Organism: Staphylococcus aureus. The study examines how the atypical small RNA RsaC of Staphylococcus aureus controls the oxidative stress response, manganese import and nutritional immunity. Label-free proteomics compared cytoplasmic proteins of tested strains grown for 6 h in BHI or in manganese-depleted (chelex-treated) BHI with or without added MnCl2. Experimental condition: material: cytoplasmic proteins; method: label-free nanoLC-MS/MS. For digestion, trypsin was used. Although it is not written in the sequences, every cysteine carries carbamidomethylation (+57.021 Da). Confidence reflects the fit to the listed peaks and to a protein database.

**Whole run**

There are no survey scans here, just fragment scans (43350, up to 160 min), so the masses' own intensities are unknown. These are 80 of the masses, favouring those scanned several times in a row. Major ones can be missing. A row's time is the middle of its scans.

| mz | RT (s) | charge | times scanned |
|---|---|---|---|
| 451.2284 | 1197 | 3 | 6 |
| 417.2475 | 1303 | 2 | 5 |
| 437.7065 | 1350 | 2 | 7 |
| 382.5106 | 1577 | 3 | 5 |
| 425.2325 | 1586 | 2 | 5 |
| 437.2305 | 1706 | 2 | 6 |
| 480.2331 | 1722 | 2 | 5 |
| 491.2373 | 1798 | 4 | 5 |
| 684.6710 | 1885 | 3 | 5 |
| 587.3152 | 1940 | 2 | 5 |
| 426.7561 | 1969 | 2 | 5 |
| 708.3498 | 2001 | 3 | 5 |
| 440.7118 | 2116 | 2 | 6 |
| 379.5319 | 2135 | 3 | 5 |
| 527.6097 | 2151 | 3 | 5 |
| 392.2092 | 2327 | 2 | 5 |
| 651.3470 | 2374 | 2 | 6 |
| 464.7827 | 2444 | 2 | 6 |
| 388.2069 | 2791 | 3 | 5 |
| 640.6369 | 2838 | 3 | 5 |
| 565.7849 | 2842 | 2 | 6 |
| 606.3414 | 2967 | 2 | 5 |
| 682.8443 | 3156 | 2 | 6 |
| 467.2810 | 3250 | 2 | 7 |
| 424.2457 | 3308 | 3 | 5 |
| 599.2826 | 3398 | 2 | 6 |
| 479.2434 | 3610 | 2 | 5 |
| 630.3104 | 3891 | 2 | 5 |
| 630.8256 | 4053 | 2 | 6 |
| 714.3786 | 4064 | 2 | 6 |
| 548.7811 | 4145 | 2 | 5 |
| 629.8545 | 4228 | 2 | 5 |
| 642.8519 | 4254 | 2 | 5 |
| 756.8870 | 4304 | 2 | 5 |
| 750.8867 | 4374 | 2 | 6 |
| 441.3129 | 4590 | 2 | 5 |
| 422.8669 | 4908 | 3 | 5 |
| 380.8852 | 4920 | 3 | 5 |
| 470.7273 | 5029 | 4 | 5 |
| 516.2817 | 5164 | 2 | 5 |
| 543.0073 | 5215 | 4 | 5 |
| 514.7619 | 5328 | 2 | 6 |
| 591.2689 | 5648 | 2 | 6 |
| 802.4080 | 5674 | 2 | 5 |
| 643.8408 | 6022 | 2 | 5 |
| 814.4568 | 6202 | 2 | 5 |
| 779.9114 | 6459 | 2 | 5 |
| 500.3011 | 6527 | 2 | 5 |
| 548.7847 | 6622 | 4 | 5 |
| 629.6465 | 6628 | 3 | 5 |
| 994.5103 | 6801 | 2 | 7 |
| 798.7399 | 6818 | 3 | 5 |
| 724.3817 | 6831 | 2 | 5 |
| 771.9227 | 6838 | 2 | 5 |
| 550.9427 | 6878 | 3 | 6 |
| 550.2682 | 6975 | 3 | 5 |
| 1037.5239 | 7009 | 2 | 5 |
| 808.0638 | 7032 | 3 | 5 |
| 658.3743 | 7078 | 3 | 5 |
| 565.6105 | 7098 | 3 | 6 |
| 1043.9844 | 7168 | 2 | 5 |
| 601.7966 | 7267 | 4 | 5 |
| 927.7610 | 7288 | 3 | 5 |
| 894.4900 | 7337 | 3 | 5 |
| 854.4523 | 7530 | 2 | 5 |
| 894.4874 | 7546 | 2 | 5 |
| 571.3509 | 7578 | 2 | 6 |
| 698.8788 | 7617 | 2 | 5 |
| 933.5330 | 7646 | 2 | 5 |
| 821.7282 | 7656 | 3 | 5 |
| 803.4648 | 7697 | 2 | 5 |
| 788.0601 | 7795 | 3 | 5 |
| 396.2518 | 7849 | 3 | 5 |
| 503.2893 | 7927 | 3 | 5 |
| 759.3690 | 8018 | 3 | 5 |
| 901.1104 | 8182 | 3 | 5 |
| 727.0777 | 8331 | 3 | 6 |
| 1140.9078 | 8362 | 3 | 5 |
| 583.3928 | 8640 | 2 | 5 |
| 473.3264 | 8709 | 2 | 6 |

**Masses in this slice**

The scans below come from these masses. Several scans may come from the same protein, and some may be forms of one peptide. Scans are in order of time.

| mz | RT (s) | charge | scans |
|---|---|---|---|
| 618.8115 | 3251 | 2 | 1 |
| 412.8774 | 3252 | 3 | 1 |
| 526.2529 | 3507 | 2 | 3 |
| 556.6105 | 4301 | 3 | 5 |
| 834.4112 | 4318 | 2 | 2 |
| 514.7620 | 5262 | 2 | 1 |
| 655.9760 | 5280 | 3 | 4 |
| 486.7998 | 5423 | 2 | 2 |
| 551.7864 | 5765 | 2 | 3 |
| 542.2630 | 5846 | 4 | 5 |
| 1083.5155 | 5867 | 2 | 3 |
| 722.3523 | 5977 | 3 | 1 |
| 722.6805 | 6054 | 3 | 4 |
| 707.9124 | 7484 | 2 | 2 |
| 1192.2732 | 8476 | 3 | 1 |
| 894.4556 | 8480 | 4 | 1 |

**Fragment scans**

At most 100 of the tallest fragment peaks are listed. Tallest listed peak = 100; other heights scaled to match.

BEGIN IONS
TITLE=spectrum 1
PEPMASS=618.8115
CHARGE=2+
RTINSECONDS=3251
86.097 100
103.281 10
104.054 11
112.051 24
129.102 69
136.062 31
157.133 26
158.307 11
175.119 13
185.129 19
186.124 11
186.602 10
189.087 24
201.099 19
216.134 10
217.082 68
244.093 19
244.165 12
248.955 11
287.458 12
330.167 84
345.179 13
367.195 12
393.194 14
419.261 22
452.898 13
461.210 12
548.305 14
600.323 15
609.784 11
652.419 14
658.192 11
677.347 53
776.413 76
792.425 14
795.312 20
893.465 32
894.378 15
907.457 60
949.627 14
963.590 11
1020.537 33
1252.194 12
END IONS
Peptide matches:
  TDLMVEESKGK (confidence 0.99)
From: 6-phosphogluconate dehydrogenase, decarboxylating (gnd, P63334)
Fragment matches: 419.261: y4, 548.305: y5, 677.347: y6, 776.413: y7, 907.457: y8, 1020.537: y9, 217.082: b2, 330.167: b3, 461.210: b4, 129.102: y1-H2O, 186.124: y2-H2O, 189.087: a2, 216.134: internal SK, 345.179: internal ESK, 86.097: imm(L/I), 104.054: imm(M)

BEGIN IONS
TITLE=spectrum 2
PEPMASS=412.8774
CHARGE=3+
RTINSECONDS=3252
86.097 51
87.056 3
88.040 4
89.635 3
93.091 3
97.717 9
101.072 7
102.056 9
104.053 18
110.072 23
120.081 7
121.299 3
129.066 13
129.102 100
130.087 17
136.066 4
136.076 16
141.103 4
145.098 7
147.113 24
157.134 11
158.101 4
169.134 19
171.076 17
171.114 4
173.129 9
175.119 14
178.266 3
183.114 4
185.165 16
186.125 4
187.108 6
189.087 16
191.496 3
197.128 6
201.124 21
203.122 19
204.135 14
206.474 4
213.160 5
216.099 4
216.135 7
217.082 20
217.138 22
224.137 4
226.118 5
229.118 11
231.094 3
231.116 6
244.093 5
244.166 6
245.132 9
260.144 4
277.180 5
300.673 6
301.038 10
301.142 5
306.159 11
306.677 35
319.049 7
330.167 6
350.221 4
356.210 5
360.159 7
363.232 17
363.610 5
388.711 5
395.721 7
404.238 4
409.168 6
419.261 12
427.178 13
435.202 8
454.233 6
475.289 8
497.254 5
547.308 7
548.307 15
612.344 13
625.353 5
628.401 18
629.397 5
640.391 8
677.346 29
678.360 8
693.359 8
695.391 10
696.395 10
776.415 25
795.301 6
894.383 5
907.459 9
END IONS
The same neutral mass as scan 1, in a different charge state and at about the same time. The peaks in common include scan 1's b2, b3, y4, y5, y6, y7 and y8.
Peptide matches:
  TDLMVEESKGK (confidence 0.99)
From: 6-phosphogluconate dehydrogenase, decarboxylating (gnd, P63334)
Fragment matches: 147.113: y1, 204.135: y2, 419.261: y4, 548.307: y5, 677.346: y6, 776.415: y7, 388.711: y7++, 907.459: y8, 454.233: y8++, 217.082: b2, 330.167: b3, 129.102: y1-H2O, 130.087: y1-NH3, 186.125: y2-H2O, 187.108: y2-NH3, 189.087: a2, 360.159: internal DLM, 86.097: imm(L/I), 88.040: imm(D), 102.056: imm(E), 104.053: imm(M)

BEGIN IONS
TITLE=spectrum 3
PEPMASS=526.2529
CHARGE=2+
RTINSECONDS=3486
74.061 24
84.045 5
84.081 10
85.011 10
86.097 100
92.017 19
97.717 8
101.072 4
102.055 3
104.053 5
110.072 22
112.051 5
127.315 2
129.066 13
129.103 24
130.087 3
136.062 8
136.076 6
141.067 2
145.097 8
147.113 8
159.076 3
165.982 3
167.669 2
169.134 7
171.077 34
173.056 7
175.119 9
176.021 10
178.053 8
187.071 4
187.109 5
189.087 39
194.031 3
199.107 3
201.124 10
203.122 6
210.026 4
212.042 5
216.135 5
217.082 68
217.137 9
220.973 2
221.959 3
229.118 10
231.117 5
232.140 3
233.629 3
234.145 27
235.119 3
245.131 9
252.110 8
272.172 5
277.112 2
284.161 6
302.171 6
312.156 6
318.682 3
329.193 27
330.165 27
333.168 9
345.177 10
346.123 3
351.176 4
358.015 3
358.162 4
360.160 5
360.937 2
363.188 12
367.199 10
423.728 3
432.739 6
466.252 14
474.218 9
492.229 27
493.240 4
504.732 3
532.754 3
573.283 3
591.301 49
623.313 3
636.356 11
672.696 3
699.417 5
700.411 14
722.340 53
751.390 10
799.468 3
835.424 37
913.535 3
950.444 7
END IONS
Compared with scan 1, this peptide measures about 185.12 Da lighter. Shared peaks include scan 1's b2 and b3. Moved by the same mass: that scan's y4 to 234.145 (y2 here), y5 to 363.188 (y3 here), y6 to 492.229 (y4 here), y7 to 591.301 (y5 here), y8 to 722.340 (y6 here).
Peptide matches:
  TDLMVEESK (confidence 0.99)
From: 6-phosphogluconate dehydrogenase, decarboxylating (gnd, P63334)
Fragment matches: 147.113: y1, 234.145: y2, 363.188: y3, 492.229: y4, 591.301: y5, 722.340: y6, 835.424: y7, 950.444: y8, 217.082: b2, 330.165: b3, 129.103: y1-H2O, 130.087: y1-NH3, 216.135: y2-H2O, 345.177: y3-H2O, 474.218: y4-H2O, 573.283: y5-H2O, 312.156: b3-H2O, 74.061: a1, 189.087: a2, 302.171: a3, 201.124: internal DL-CO, 203.122: internal MV-CO, 217.137: internal LM-CO, 229.118: internal DL, 231.117: internal MV, 245.131: internal LM, 346.123: internal EES, 358.162: internal VEE, 360.160: internal DLM, 84.045: imm(E-H2O), 84.081: imm(K-NH3), 86.097: imm(L/I), 102.055: imm(E), 104.053: imm(M)

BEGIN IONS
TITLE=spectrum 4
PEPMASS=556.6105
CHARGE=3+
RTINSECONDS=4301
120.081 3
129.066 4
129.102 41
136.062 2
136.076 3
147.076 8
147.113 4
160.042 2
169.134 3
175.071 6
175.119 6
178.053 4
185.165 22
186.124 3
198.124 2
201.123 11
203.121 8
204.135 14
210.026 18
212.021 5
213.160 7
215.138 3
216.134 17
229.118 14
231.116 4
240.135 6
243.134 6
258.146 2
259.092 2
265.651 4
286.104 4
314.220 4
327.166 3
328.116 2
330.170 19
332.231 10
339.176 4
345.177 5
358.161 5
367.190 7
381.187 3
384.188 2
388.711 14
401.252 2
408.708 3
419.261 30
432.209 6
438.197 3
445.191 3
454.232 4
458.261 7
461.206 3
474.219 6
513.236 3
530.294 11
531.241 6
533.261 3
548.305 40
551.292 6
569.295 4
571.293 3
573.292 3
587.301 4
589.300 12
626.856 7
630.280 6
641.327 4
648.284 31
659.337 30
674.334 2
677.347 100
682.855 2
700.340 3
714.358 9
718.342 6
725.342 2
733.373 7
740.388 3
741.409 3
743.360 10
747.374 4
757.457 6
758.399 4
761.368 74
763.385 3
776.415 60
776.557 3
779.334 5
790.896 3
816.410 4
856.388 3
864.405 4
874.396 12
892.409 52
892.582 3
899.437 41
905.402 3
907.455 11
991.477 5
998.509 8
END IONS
Compared with scan 2, this peptide measures about 431.20 Da heavier. The peaks in common include that scan's y2, y4, y5, y6, y7, y7++, y8 and y8++. Moved by the same mass: scan 2's b2 to 648.284 (b6 here), b3 to 761.368 (b7 here).
Peptide matches:
  SSEKTDLMVEESKGK (confidence 0.99)
From: 6-phosphogluconate dehydrogenase, decarboxylating (gnd, P63334)
Fragment matches: 147.113: y1, 204.135: y2, 332.231: y3, 419.261: y4, 548.305: y5, 677.347: y6, 339.176: y6++, 776.415: y7, 388.711: y7++, 907.455: y8, 454.232: y8++, 682.855: y12++, 747.374: y13++, 790.896: y14++, 175.071: b2, 432.209: b4, 533.261: b5, 648.284: b6, 761.368: b7, 381.187: b7++, 892.409: b8, 991.477: b9, 129.102: y1-H2O, 186.124: y2-H2O, 314.220: y3-H2O, 401.252: y4-H2O, 530.294: y5-H2O, 265.651: y5-H2O++, 659.337: y6-H2O, 330.170: y6-H2O++, 758.399: y7-H2O, 286.104: b3-H2O, 743.360: b7-H2O, 874.396: b8-H2O, 438.197: b8-NH3++, 147.076: a2, 733.373: a7, 198.124: internal SK-H2O, 201.123: internal DL-CO, 203.121: internal MV-CO, 216.134: internal SK, 229.118: internal DL, 231.116: internal MV, 240.135: internal EK-H2O, 258.146: internal EK, 259.092: internal EE, 327.166: internal SEK-H2O, 345.177: internal SEK, 358.161: internal VEE, 445.191: internal VEES, 458.261: internal KTDL, 461.206: internal TDLM, 474.219: internal EKTD

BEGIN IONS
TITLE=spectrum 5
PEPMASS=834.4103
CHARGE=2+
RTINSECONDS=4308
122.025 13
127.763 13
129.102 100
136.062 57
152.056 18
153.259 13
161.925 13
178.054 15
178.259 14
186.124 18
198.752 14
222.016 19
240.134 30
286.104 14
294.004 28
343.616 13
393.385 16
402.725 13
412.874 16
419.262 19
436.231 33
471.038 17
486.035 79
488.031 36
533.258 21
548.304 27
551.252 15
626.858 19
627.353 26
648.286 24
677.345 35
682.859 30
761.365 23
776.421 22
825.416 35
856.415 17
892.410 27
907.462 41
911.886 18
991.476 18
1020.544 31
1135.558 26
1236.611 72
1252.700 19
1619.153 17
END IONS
Same neutral mass as scan 4, in a different charge state and at about the same time. The peaks in common include scan 4's b8, b9, y4, y5, y6, y7, y8 and y12++.
Peptide matches:
  SSEKTDLMVEESKGK (confidence 0.99)
From: 6-phosphogluconate dehydrogenase, decarboxylating (gnd, P63334)
Fragment matches: 419.262: y4, 548.304: y5, 677.345: y6, 776.421: y7, 907.462: y8, 1020.544: y9, 1135.558: y10, 1236.611: y11, 682.859: y12++, 533.258: b5, 648.286: b6, 761.365: b7, 892.410: b8, 991.476: b9, 129.102: y1-H2O, 186.124: y2-H2O, 286.104: b3-H2O, 825.416: prec-H2O++

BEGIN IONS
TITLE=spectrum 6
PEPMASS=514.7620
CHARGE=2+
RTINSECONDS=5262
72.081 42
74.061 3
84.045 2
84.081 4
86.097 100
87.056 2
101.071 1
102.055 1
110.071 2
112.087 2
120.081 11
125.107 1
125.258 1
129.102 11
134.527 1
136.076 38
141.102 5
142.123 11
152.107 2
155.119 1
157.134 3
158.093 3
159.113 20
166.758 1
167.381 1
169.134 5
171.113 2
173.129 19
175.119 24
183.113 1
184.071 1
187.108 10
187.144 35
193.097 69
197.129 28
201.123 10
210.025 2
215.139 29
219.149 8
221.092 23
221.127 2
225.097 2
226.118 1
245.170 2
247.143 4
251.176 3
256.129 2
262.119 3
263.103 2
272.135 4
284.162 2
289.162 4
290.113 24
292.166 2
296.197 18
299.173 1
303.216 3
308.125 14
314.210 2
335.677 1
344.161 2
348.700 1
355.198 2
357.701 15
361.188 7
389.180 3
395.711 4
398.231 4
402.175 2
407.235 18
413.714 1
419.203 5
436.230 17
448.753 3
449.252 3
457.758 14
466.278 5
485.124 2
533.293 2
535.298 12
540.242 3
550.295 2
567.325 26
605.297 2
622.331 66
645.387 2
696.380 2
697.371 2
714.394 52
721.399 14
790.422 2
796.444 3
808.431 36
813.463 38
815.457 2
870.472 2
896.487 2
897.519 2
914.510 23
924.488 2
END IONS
Peptide matches:
  GYSVSVFNR (confidence 0.99)
From: 6-phosphogluconate dehydrogenase, decarboxylating (gnd, P63334)
Fragment matches: 175.119: y1, 289.162: y2, 436.230: y3, 535.298: y4, 622.331: y5, 721.399: y6, 808.431: y7, 221.092: b2, 308.125: b3, 158.093: y1-NH3, 272.135: y2-NH3, 419.203: y3-NH3, 790.422: y7-H2O, 395.711: y7-H2O++, 290.113: b3-H2O, 389.180: b4-H2O, 193.097: a2, 159.113: internal SV-CO, 187.108: internal SV, 219.149: internal VF-CO, 247.143: internal VF, 262.119: internal FN, 361.188: internal VFN, 72.081: imm(V), 87.056: imm(N), 112.087: imm(R-NH3), 120.081: imm(F), 136.076: imm(Y)
Probable co-eluting peptide: ITVFTYKR (2+, m/z 514.30): 215.139: b2, 303.216: y2, 314.210: b3, 466.278: y3, 567.325: y4, 714.394: y5, 813.463: y6, 914.510: y7

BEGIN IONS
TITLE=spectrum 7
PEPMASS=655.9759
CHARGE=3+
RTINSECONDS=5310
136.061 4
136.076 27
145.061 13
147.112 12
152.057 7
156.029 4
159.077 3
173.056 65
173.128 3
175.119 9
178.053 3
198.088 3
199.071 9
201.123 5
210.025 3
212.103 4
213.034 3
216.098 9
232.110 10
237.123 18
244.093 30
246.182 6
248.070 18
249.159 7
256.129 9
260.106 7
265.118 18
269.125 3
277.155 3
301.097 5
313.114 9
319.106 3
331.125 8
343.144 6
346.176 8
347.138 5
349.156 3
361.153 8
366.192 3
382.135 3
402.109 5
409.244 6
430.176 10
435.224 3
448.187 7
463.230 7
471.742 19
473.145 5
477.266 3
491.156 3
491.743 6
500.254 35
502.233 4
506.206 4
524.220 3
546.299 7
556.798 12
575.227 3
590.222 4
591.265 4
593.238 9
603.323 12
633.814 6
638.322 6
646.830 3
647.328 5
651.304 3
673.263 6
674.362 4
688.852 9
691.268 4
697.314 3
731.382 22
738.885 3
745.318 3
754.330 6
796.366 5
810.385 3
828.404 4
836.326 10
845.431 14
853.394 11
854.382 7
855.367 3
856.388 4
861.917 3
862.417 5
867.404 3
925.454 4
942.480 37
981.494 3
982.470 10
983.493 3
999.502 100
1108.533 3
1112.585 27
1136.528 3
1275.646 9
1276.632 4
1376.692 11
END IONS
Peptide matches:
  DGASCVTYIGPNGAGHYVK (confidence 0.99)
From: 6-phosphogluconate dehydrogenase, decarboxylating (gnd, P63334)
Fragment matches: 147.112: y1, 246.182: y2, 409.244: y3, 546.299: y4, 603.323: y5, 674.362: y6, 731.382: y7, 366.192: y7++, 845.431: y8, 942.480: y9, 471.742: y9++, 999.502: y10, 500.254: y10++, 1112.585: y11, 556.798: y11++, 1275.646: y12, 638.322: y12++, 1376.692: y13, 688.852: y13++, 861.917: y16++, 173.056: b2, 244.093: b3, 331.125: b4, 491.156: b5, 590.222: b6, 691.268: b7, 828.404: y8-NH3, 925.454: y9-NH3, 463.230: y9-NH3++, 982.470: y10-NH3, 491.743: y10-NH3++, 853.394: y16-NH3++, 313.114: b4-H2O, 473.145: b5-H2O, 673.263: b7-H2O, 836.326: b8-H2O, 145.061: a2, 216.098: a3, 159.077: internal AS, 173.128: internal VT-CO, 201.123: internal VT, 212.103: internal PN, 232.110: internal CV-CO, 237.123: internal TY-CO, 248.070: internal SC, 249.159: internal YI-CO, 260.106: internal CV, 265.118: internal TY, 269.125: internal GPN, 277.155: internal YI, 301.097: internal ASC-H2O, 319.106: internal ASC, 343.144: internal CVT-H2O, 347.138: internal SCV, 361.153: internal CVT, 435.224: internal TYIG, 448.187: internal SCVT, 524.220: internal CVTY, 136.076: imm(Y), 862.417: y16++ isotope

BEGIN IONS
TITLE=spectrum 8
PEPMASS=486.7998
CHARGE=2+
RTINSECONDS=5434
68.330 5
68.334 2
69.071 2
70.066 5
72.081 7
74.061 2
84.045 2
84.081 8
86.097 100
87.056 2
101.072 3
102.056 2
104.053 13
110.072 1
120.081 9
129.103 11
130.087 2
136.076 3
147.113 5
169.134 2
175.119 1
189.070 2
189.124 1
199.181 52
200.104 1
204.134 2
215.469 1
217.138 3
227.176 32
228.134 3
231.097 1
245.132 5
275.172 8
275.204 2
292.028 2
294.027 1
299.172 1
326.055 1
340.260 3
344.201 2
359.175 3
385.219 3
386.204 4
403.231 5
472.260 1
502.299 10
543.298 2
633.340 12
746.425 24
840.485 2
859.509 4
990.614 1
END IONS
Peptide matches:
  ILLMVQAGK (confidence 0.99)
From: 6-phosphogluconate dehydrogenase, decarboxylating (gnd, P63334)
Fragment matches: 147.113: y1, 204.134: y2, 275.172: y3, 403.231: y4, 502.299: y5, 633.340: y6, 746.425: y7, 859.509: y8, 227.176: b2, 340.260: b3, 129.103: y1-H2O, 130.087: y1-NH3, 385.219: y4-H2O, 386.204: y4-NH3, 199.181: a2, 200.104: internal QA, 217.138: internal LM-CO, 228.134: internal VQ, 245.132: internal LM, 299.172: internal VQA, 344.201: internal LMV, 359.175: internal MVQ, 472.260: internal LMVQ, 72.081: imm(V), 84.045: imm(Q-NH3), 84.081: imm(K-NH3), 86.097: imm(L/I), 101.072: imm(Q), 104.053: imm(M)

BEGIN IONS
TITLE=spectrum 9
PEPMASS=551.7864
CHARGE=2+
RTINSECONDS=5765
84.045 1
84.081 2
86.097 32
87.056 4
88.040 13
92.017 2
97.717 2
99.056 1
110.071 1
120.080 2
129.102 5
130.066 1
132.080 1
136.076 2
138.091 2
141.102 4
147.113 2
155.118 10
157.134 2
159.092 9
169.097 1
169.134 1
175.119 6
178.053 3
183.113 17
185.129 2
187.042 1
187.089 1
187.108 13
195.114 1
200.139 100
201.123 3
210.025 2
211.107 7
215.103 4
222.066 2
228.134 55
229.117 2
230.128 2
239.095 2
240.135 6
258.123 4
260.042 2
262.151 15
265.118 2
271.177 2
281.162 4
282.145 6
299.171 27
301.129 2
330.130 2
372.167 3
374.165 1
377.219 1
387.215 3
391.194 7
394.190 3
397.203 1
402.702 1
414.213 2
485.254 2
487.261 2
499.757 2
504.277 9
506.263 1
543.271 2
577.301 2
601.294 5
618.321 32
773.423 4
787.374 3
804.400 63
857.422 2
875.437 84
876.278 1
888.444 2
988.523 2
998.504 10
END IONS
Peptide matches:
  NLAWNIESR (confidence 0.99)
From: 6-phosphogluconate dehydrogenase, decarboxylating (gnd, P63334)
Fragment matches: 175.119: y1, 262.151: y2, 391.194: y3, 504.277: y4, 618.321: y5, 804.400: y6, 402.702: y6++, 875.437: y7, 988.523: y8, 228.134: b2, 299.171: b3, 485.254: b4, 374.165: y3-NH3, 601.294: y5-NH3, 787.374: y6-NH3, 394.190: y6-NH3++, 857.422: y7-H2O, 211.107: b2-NH3, 281.162: b3-H2O, 282.145: b3-NH3, 87.056: a1, 200.139: a2, 271.177: a3, 543.271: prec-NH3++, 157.134: internal LA-CO, 185.129: internal LA, 230.128: internal AW-CO, 258.123: internal AW, 301.129: internal WN, 372.167: internal AWN, 414.213: internal WNI, 84.045: imm(E-H2O), 86.097: imm(L/I), 159.092: imm(W)

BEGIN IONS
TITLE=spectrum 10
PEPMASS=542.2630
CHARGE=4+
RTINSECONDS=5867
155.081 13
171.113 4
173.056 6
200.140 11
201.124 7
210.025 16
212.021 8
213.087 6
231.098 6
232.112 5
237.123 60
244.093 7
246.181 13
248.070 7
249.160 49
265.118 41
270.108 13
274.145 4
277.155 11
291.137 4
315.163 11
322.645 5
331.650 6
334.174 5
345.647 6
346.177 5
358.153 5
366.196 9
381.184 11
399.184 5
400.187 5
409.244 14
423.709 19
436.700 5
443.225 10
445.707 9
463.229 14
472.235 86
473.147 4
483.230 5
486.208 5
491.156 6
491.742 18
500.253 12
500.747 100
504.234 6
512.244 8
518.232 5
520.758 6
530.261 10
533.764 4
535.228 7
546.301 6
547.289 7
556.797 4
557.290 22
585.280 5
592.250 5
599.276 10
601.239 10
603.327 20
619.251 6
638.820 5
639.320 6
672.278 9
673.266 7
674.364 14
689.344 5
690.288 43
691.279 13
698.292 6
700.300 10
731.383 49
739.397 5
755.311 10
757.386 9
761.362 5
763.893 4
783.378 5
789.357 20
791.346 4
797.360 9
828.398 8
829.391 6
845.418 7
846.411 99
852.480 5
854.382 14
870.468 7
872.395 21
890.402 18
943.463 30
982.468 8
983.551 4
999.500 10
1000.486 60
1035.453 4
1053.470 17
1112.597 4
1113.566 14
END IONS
Against scan 7, the neutral mass is about 200.12 Da heavier. Recurring here: that scan's y2, y3, y4, y5, y6, y7 and y7++.
Peptide matches:
  AKDGASCVTYIGPN[+0.9840]GAGHYVK (confidence 0.99)
From: 6-phosphogluconate dehydrogenase, decarboxylating (gnd, P63334)
Fragment matches: 246.181: y2, 409.244: y3, 546.301: y4, 603.327: y5, 674.364: y6, 731.383: y7, 366.196: y7++, 846.411: y8, 423.709: y8++, 943.463: y9, 472.235: y9++, 1000.486: y10, 500.747: y10++, 1113.566: y11, 557.290: y11++, 638.820: y12++, 689.344: y13++, 200.140: b2, 315.163: b3, 443.225: b5, 530.261: b6, 690.288: b7, 345.647: b7++, 789.357: b8, 890.402: b9, 445.707: b9++, 1053.470: b10, 829.391: y8-NH3, 512.244: b6-H2O, 672.278: b7-H2O, 673.266: b7-NH3, 872.395: b9-H2O, 436.700: b9-H2O++, 1035.453: b10-H2O, 518.232: b10-H2O++, 761.362: a8, 155.081: internal GP, 171.113: internal IG, 173.056: internal DG, 201.124: internal VT, 213.087: internal PN[+0.9840], 237.123: internal TY-CO, 244.093: internal DGA, 248.070: internal SC, 249.160: internal YI-CO, 265.118: internal TY, 270.108: internal GPN[+0.9840], 277.155: internal YI, 334.174: internal YIG, 358.153: internal GHY, 535.228: internal PN[+0.9840]GAGH, 639.320: y12++ isotope

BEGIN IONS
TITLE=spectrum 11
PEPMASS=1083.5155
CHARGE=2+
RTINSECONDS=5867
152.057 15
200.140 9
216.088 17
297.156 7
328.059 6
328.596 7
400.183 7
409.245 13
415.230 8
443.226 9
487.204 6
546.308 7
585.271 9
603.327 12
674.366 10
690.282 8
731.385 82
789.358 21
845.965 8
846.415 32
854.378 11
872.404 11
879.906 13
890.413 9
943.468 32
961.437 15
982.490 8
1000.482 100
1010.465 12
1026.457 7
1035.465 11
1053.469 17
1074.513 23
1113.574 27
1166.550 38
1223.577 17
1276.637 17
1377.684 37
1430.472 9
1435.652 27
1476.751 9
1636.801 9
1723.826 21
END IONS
The same neutral mass as scan 10, in a different charge state and at about the same time. The peaks in common include that scan's y4, y5, y6, y7, y8, y9, y10 and y11.
Peptide matches:
  AKDGASCVTYIGPN[+0.9840]GAGHYVK (confidence 0.99)
From: 6-phosphogluconate dehydrogenase, decarboxylating (gnd, P63334)
Fragment matches: 409.245: y3, 546.308: y4, 603.327: y5, 674.366: y6, 731.385: y7, 846.415: y8, 943.468: y9, 1000.482: y10, 1113.574: y11, 1276.637: y12, 1377.684: y13, 1476.751: y14, 1636.801: y15, 1723.826: y16, 200.140: b2, 443.226: b5, 690.282: b7, 789.358: b8, 890.413: b9, 1053.469: b10, 1166.550: b11, 1223.577: b12, 1435.652: b14, 1010.465: b20++, 297.156: b3-H2O, 872.404: b9-H2O, 1035.465: b10-H2O, 415.230: a5, 1074.513: prec-H2O++

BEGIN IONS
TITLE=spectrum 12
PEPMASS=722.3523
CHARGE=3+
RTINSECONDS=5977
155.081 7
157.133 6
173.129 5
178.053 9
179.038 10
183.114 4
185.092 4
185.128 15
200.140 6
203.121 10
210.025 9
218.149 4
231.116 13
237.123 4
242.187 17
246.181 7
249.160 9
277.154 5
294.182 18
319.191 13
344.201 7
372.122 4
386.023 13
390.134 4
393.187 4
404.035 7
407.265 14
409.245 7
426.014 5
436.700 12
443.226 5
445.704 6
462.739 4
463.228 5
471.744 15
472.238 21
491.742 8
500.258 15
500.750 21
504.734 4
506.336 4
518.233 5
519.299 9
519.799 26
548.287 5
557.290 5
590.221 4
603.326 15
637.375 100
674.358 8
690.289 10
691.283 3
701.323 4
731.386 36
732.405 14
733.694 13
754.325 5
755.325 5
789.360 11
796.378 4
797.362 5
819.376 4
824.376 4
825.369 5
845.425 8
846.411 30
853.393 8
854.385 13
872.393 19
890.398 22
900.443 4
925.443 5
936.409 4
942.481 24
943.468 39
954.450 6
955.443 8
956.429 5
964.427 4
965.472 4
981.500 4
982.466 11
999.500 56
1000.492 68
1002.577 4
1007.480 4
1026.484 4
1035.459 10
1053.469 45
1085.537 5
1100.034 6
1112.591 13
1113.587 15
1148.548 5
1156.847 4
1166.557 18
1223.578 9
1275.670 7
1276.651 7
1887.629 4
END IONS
Compared with scan 11, this peptide measures about 0.98 Da lighter. The peaks in common include scan 11's b9, b10, b11, b12, y3, y5, y6 and y7. Moved by the same mass: scan 11's y8 to 845.425, y9 to 942.481, y10 to 999.500, y11 to 1112.591, y12 to 1275.670.
Peptide matches:
  AKDGASCVTYIGPNGAGHYVK (confidence 0.99)
From: 6-phosphogluconate dehydrogenase, decarboxylating (gnd, P63334)
Fragment matches: 246.181: y2, 409.245: y3, 603.326: y5, 674.358: y6, 731.386: y7, 845.425: y8, 942.481: y9, 471.744: y9++, 999.500: y10, 500.258: y10++, 1112.591: y11, 1275.670: y12, 200.140: b2, 443.226: b5, 690.289: b7, 789.360: b8, 890.398: b9, 445.704: b9++, 1053.469: b10, 1166.557: b11, 1223.578: b12, 925.443: y9-NH3, 463.228: y9-NH3++, 982.466: y10-NH3, 491.742: y10-NH3++, 548.287: y11-NH3++, 853.393: y16-NH3++, 183.114: b2-NH3, 872.393: b9-H2O, 436.700: b9-H2O++, 1035.459: b10-H2O, 518.233: b10-H2O++, 1148.548: b11-H2O, 1113.587: y11 isotope

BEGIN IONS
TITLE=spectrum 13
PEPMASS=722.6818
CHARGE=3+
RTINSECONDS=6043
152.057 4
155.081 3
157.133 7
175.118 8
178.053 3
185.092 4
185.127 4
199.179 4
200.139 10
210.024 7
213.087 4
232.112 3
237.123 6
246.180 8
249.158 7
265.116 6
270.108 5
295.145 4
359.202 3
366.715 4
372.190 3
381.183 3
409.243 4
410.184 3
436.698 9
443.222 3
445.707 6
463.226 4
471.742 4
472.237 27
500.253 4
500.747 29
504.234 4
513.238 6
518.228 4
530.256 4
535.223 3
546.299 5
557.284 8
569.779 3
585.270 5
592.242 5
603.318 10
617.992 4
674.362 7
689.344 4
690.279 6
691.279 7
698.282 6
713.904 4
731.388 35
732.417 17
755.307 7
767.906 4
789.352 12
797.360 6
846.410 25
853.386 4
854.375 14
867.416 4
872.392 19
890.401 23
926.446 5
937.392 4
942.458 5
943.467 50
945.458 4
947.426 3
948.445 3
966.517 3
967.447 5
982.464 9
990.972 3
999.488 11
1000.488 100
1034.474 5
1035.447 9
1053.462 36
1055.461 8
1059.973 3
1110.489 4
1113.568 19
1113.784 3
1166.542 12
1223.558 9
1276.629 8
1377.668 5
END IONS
Same neutral mass as scan 10, in a different charge state, but 3 min later. Recurring here: that scan's y8, y9, y9++, y10, y10++, y11, y11++ and y13++.
Peptide matches:
  AKDGASCVTYIGPN[+0.9840]GAGHYVK (confidence 0.99)
From: 6-phosphogluconate dehydrogenase, decarboxylating (gnd, P63334)
Fragment matches: 246.180: y2, 409.243: y3, 546.299: y4, 603.318: y5, 674.362: y6, 731.388: y7, 846.410: y8, 943.467: y9, 472.237: y9++, 1000.488: y10, 500.747: y10++, 1113.568: y11, 557.284: y11++, 1276.629: y12, 1377.668: y13, 689.344: y13++, 926.446: y18++, 200.139: b2, 372.190: b4, 443.222: b5, 530.256: b6, 690.279: b7, 789.352: b8, 890.401: b9, 445.707: b9++, 1053.462: b10, 1166.542: b11, 1223.558: b12, 513.238: b6-NH3, 872.392: b9-H2O, 436.698: b9-H2O++, 1035.447: b10-H2O, 518.228: b10-H2O++, 155.081: internal GP, 185.092: internal PN[+0.9840]-CO, 213.087: internal PN[+0.9840], 237.123: internal TY-CO, 265.116: internal TY, 270.108: internal GPN[+0.9840], 535.223: internal PN[+0.9840]GAGH

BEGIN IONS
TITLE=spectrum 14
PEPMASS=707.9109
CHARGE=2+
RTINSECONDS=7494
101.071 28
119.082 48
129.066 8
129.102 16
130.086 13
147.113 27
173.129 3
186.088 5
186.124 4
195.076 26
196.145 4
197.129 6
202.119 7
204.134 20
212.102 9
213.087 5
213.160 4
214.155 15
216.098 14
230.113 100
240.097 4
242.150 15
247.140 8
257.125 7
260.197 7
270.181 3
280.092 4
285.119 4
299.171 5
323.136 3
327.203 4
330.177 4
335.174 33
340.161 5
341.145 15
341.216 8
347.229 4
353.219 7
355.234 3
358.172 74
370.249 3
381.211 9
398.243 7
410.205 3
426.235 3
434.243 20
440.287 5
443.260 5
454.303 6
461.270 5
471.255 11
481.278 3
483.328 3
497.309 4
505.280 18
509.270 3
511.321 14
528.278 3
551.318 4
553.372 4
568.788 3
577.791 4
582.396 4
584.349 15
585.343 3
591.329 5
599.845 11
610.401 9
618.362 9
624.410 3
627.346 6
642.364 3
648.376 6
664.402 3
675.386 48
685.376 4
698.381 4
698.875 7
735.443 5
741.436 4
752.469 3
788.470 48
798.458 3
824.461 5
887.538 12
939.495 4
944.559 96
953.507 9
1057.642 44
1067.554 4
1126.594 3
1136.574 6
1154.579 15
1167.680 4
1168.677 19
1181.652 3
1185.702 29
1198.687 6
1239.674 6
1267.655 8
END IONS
Peptide matches:
  TQQIGVIGLAVMGK (confidence 0.99)
From: 6-phosphogluconate dehydrogenase, decarboxylating (gnd, P63334)
Fragment matches: 147.113: y1, 204.134: y2, 335.174: y3, 434.243: y4, 505.280: y5, 618.362: y6, 675.386: y7, 788.470: y8, 887.538: y9, 944.559: y10, 1057.642: y11, 1185.702: y12, 230.113: b2, 358.172: b3, 471.255: b4, 528.278: b5, 627.346: b6, 129.102: y1-H2O, 130.086: y1-NH3, 186.124: y2-H2O, 1168.677: y12-NH3, 212.102: b2-H2O, 213.087: b2-NH3, 340.161: b3-H2O, 341.145: b3-NH3, 202.119: a2, 330.177: a3, 443.260: a4, 213.160: internal VI, 214.155: internal QI-CO, 242.150: internal QI, 257.125: internal QQ, 270.181: internal IGV, 299.171: internal QIG, 327.203: internal GVIG, 341.216: internal GLAV, 355.234: internal IGLA, 101.071: imm(Q)
Probable co-eluting peptide: TNPERLIENSIK (2+, m/z 707.39): 216.098: b2, 260.197: y2, 347.229: y3, 461.270: y4, 824.461: b7, 953.507: b8, 1067.554: b9, 1154.579: b10, 1198.687: y10

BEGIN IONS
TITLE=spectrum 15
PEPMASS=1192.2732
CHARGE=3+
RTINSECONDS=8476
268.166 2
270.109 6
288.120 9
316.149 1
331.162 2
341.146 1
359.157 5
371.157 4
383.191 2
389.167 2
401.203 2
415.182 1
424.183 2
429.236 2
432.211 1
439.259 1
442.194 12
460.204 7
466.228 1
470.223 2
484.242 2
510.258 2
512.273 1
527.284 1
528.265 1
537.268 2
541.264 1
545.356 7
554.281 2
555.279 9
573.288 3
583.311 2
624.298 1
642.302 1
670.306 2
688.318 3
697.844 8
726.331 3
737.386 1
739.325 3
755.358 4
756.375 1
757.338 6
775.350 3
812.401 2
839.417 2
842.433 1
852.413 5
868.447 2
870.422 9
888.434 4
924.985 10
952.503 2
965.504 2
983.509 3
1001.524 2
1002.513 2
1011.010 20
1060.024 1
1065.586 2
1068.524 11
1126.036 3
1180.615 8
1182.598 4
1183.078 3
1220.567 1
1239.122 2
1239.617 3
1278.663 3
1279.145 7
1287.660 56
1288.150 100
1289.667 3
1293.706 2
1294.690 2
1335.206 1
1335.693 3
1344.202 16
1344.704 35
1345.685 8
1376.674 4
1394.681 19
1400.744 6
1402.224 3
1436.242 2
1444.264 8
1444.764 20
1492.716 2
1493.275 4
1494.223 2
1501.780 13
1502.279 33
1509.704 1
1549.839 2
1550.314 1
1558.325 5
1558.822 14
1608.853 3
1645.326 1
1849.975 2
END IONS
Peptide matches:
  ATDATIDSLLPLLDDGDILIDGGNTNYQDTIRR (confidence 0.99)
From: 6-phosphogluconate dehydrogenase, decarboxylating (gnd, P63334)
Fragment matches: 545.356: y4, 1394.681: y12, 697.844: y12++, 1509.704: y13, 755.358: y13++, 868.447: y15++, 924.985: y16++, 1011.010: y18++, 1068.524: y19++, 1126.036: y20++, 1182.598: y21++, 1239.122: y22++, 1287.660: y23++, 1344.202: y24++, 1400.744: y25++, 1444.264: y26++, 1501.780: y27++, 1558.325: y28++, 1608.853: y29++, 288.120: b3, 359.157: b4, 460.204: b5, 573.288: b6, 688.318: b7, 775.350: b8, 888.434: b9, 1001.524: b10, 1376.674: y12-H2O, 1060.024: y19-NH3++, 1278.663: y23-H2O++, 1279.145: y23-NH3++, 1335.206: y24-H2O++, 1335.693: y24-NH3++, 270.109: b3-H2O, 341.146: b4-H2O, 442.194: b5-H2O, 555.279: b6-H2O, 670.306: b7-H2O, 757.338: b8-H2O, 870.422: b9-H2O, 983.509: b10-H2O, 331.162: a4, 432.211: a5, 316.149: internal IDS, 389.167: internal TDAT, 401.203: internal DATI, 429.236: internal IDSL, 439.259: internal PLLD, 554.281: internal PLLDD, 1239.617: y22++ isotope, 1344.704: y24++ isotope, 1444.764: y26++ isotope, 1502.279: y27++ isotope, 1558.822: y28++ isotope

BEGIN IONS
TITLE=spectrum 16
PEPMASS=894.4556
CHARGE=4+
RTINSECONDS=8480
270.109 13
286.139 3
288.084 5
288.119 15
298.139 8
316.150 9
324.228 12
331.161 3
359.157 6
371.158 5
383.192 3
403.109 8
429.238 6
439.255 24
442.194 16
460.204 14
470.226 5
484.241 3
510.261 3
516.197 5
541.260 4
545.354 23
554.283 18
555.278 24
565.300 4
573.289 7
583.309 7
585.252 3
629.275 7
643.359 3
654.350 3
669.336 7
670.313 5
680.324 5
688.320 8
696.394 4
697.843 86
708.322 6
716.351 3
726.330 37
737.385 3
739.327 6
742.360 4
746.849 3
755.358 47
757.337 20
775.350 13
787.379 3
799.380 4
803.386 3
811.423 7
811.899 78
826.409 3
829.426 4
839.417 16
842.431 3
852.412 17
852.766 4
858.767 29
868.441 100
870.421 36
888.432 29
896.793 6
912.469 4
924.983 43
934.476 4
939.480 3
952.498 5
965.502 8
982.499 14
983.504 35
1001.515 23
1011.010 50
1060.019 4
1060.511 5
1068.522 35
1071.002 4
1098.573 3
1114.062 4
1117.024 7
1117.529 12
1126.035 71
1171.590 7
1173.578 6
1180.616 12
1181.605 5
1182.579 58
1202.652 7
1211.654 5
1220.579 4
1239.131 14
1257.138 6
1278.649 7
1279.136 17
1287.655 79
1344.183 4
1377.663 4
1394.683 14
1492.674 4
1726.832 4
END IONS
Same neutral mass as scan 15, at another charge and at about the same time. Recurring here: scan 15's y16++, y18++, y19++, y20++, y21++, y22++, y23++ and y24++.
Peptide matches:
  ATDATIDSLLPLLDDGDILIDGGNTNYQDTIRR (confidence 0.99)
From: 6-phosphogluconate dehydrogenase, decarboxylating (gnd, P63334)
Fragment matches: 545.354: y4, 669.336: y11++, 1394.683: y12, 697.843: y12++, 755.358: y13++, 811.899: y14++, 868.441: y15++, 924.983: y16++, 982.499: y17++, 1011.010: y18++, 1068.522: y19++, 1126.035: y20++, 1182.579: y21++, 1239.131: y22++, 826.409: y22+++, 1287.655: y23++, 858.767: y23+++, 1344.183: y24++, 288.119: b3, 359.157: b4, 460.204: b5, 573.289: b6, 688.320: b7, 775.350: b8, 888.432: b9, 1001.515: b10, 1098.573: b11, 1211.654: b12, 1726.832: b17, 643.359: y5-NH3, 934.476: y7-NH3, 1377.663: y12-NH3, 1492.674: y13-NH3, 746.849: y13-NH3++, 803.386: y14-NH3++, 1117.024: y20-H2O++, 1117.529: y20-NH3++, 1173.578: y21-H2O++, 1278.649: y23-H2O++, 1279.136: y23-NH3++, 270.109: b3-H2O, 442.194: b5-H2O, 555.278: b6-H2O, 757.337: b8-H2O, 870.421: b9-H2O, 983.504: b10-H2O, 331.161: a4, 286.139: internal GDI, 288.084: internal DDG, 298.139: internal IDS-H2O, 316.150: internal IDS, 324.228: internal LLP, 403.109: internal DDGD, 429.238: internal IDSL, 439.255: internal PLLD, 554.283: internal PLLDD

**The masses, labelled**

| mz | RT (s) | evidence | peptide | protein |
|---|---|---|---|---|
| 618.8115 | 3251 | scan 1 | TDLMVEESKGK | gnd |
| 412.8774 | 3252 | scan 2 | TDLMVEESKGK | gnd |
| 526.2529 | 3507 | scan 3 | TDLMVEESK | gnd |
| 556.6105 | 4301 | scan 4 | SSEKTDLMVEESKGK | gnd |
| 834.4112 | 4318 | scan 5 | SSEKTDLMVEESKGK | gnd |
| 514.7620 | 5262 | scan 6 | GYSVSVFNR | gnd |
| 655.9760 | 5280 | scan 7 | DGASCVTYIGPNGAGHYVK | gnd |
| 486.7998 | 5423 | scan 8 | ILLMVQAGK | gnd |
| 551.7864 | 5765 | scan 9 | NLAWNIESR | gnd |
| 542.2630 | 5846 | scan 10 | AKDGASCVTYIGPN[+0.9840]GAGHYVK | gnd |
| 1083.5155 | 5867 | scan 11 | AKDGASCVTYIGPN[+0.9840]GAGHYVK | gnd |
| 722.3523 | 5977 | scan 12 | AKDGASCVTYIGPNGAGHYVK | gnd |
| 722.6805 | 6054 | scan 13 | AKDGASCVTYIGPN[+0.9840]GAGHYVK | gnd |
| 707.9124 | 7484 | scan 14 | TQQIGVIGLAVMGK | gnd |
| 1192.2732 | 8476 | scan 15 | ATDATIDSLLPLLDDGDILIDGGNTNYQDTIRR | gnd |
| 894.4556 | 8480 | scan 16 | ATDATIDSLLPLLDDGDILIDGGNTNYQDTIRR | gnd |

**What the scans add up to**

- Scans 1, 2, 3, 4, 5, 6, 7, 8, 9, 10, 11, 12, 13, 14, 15 and 16: 10 peptides of 6-phosphogluconate dehydrogenase, decarboxylating (gnd, P63334). These scans cover residues 2-48, 69-110 and 162-182 of its 468 residues.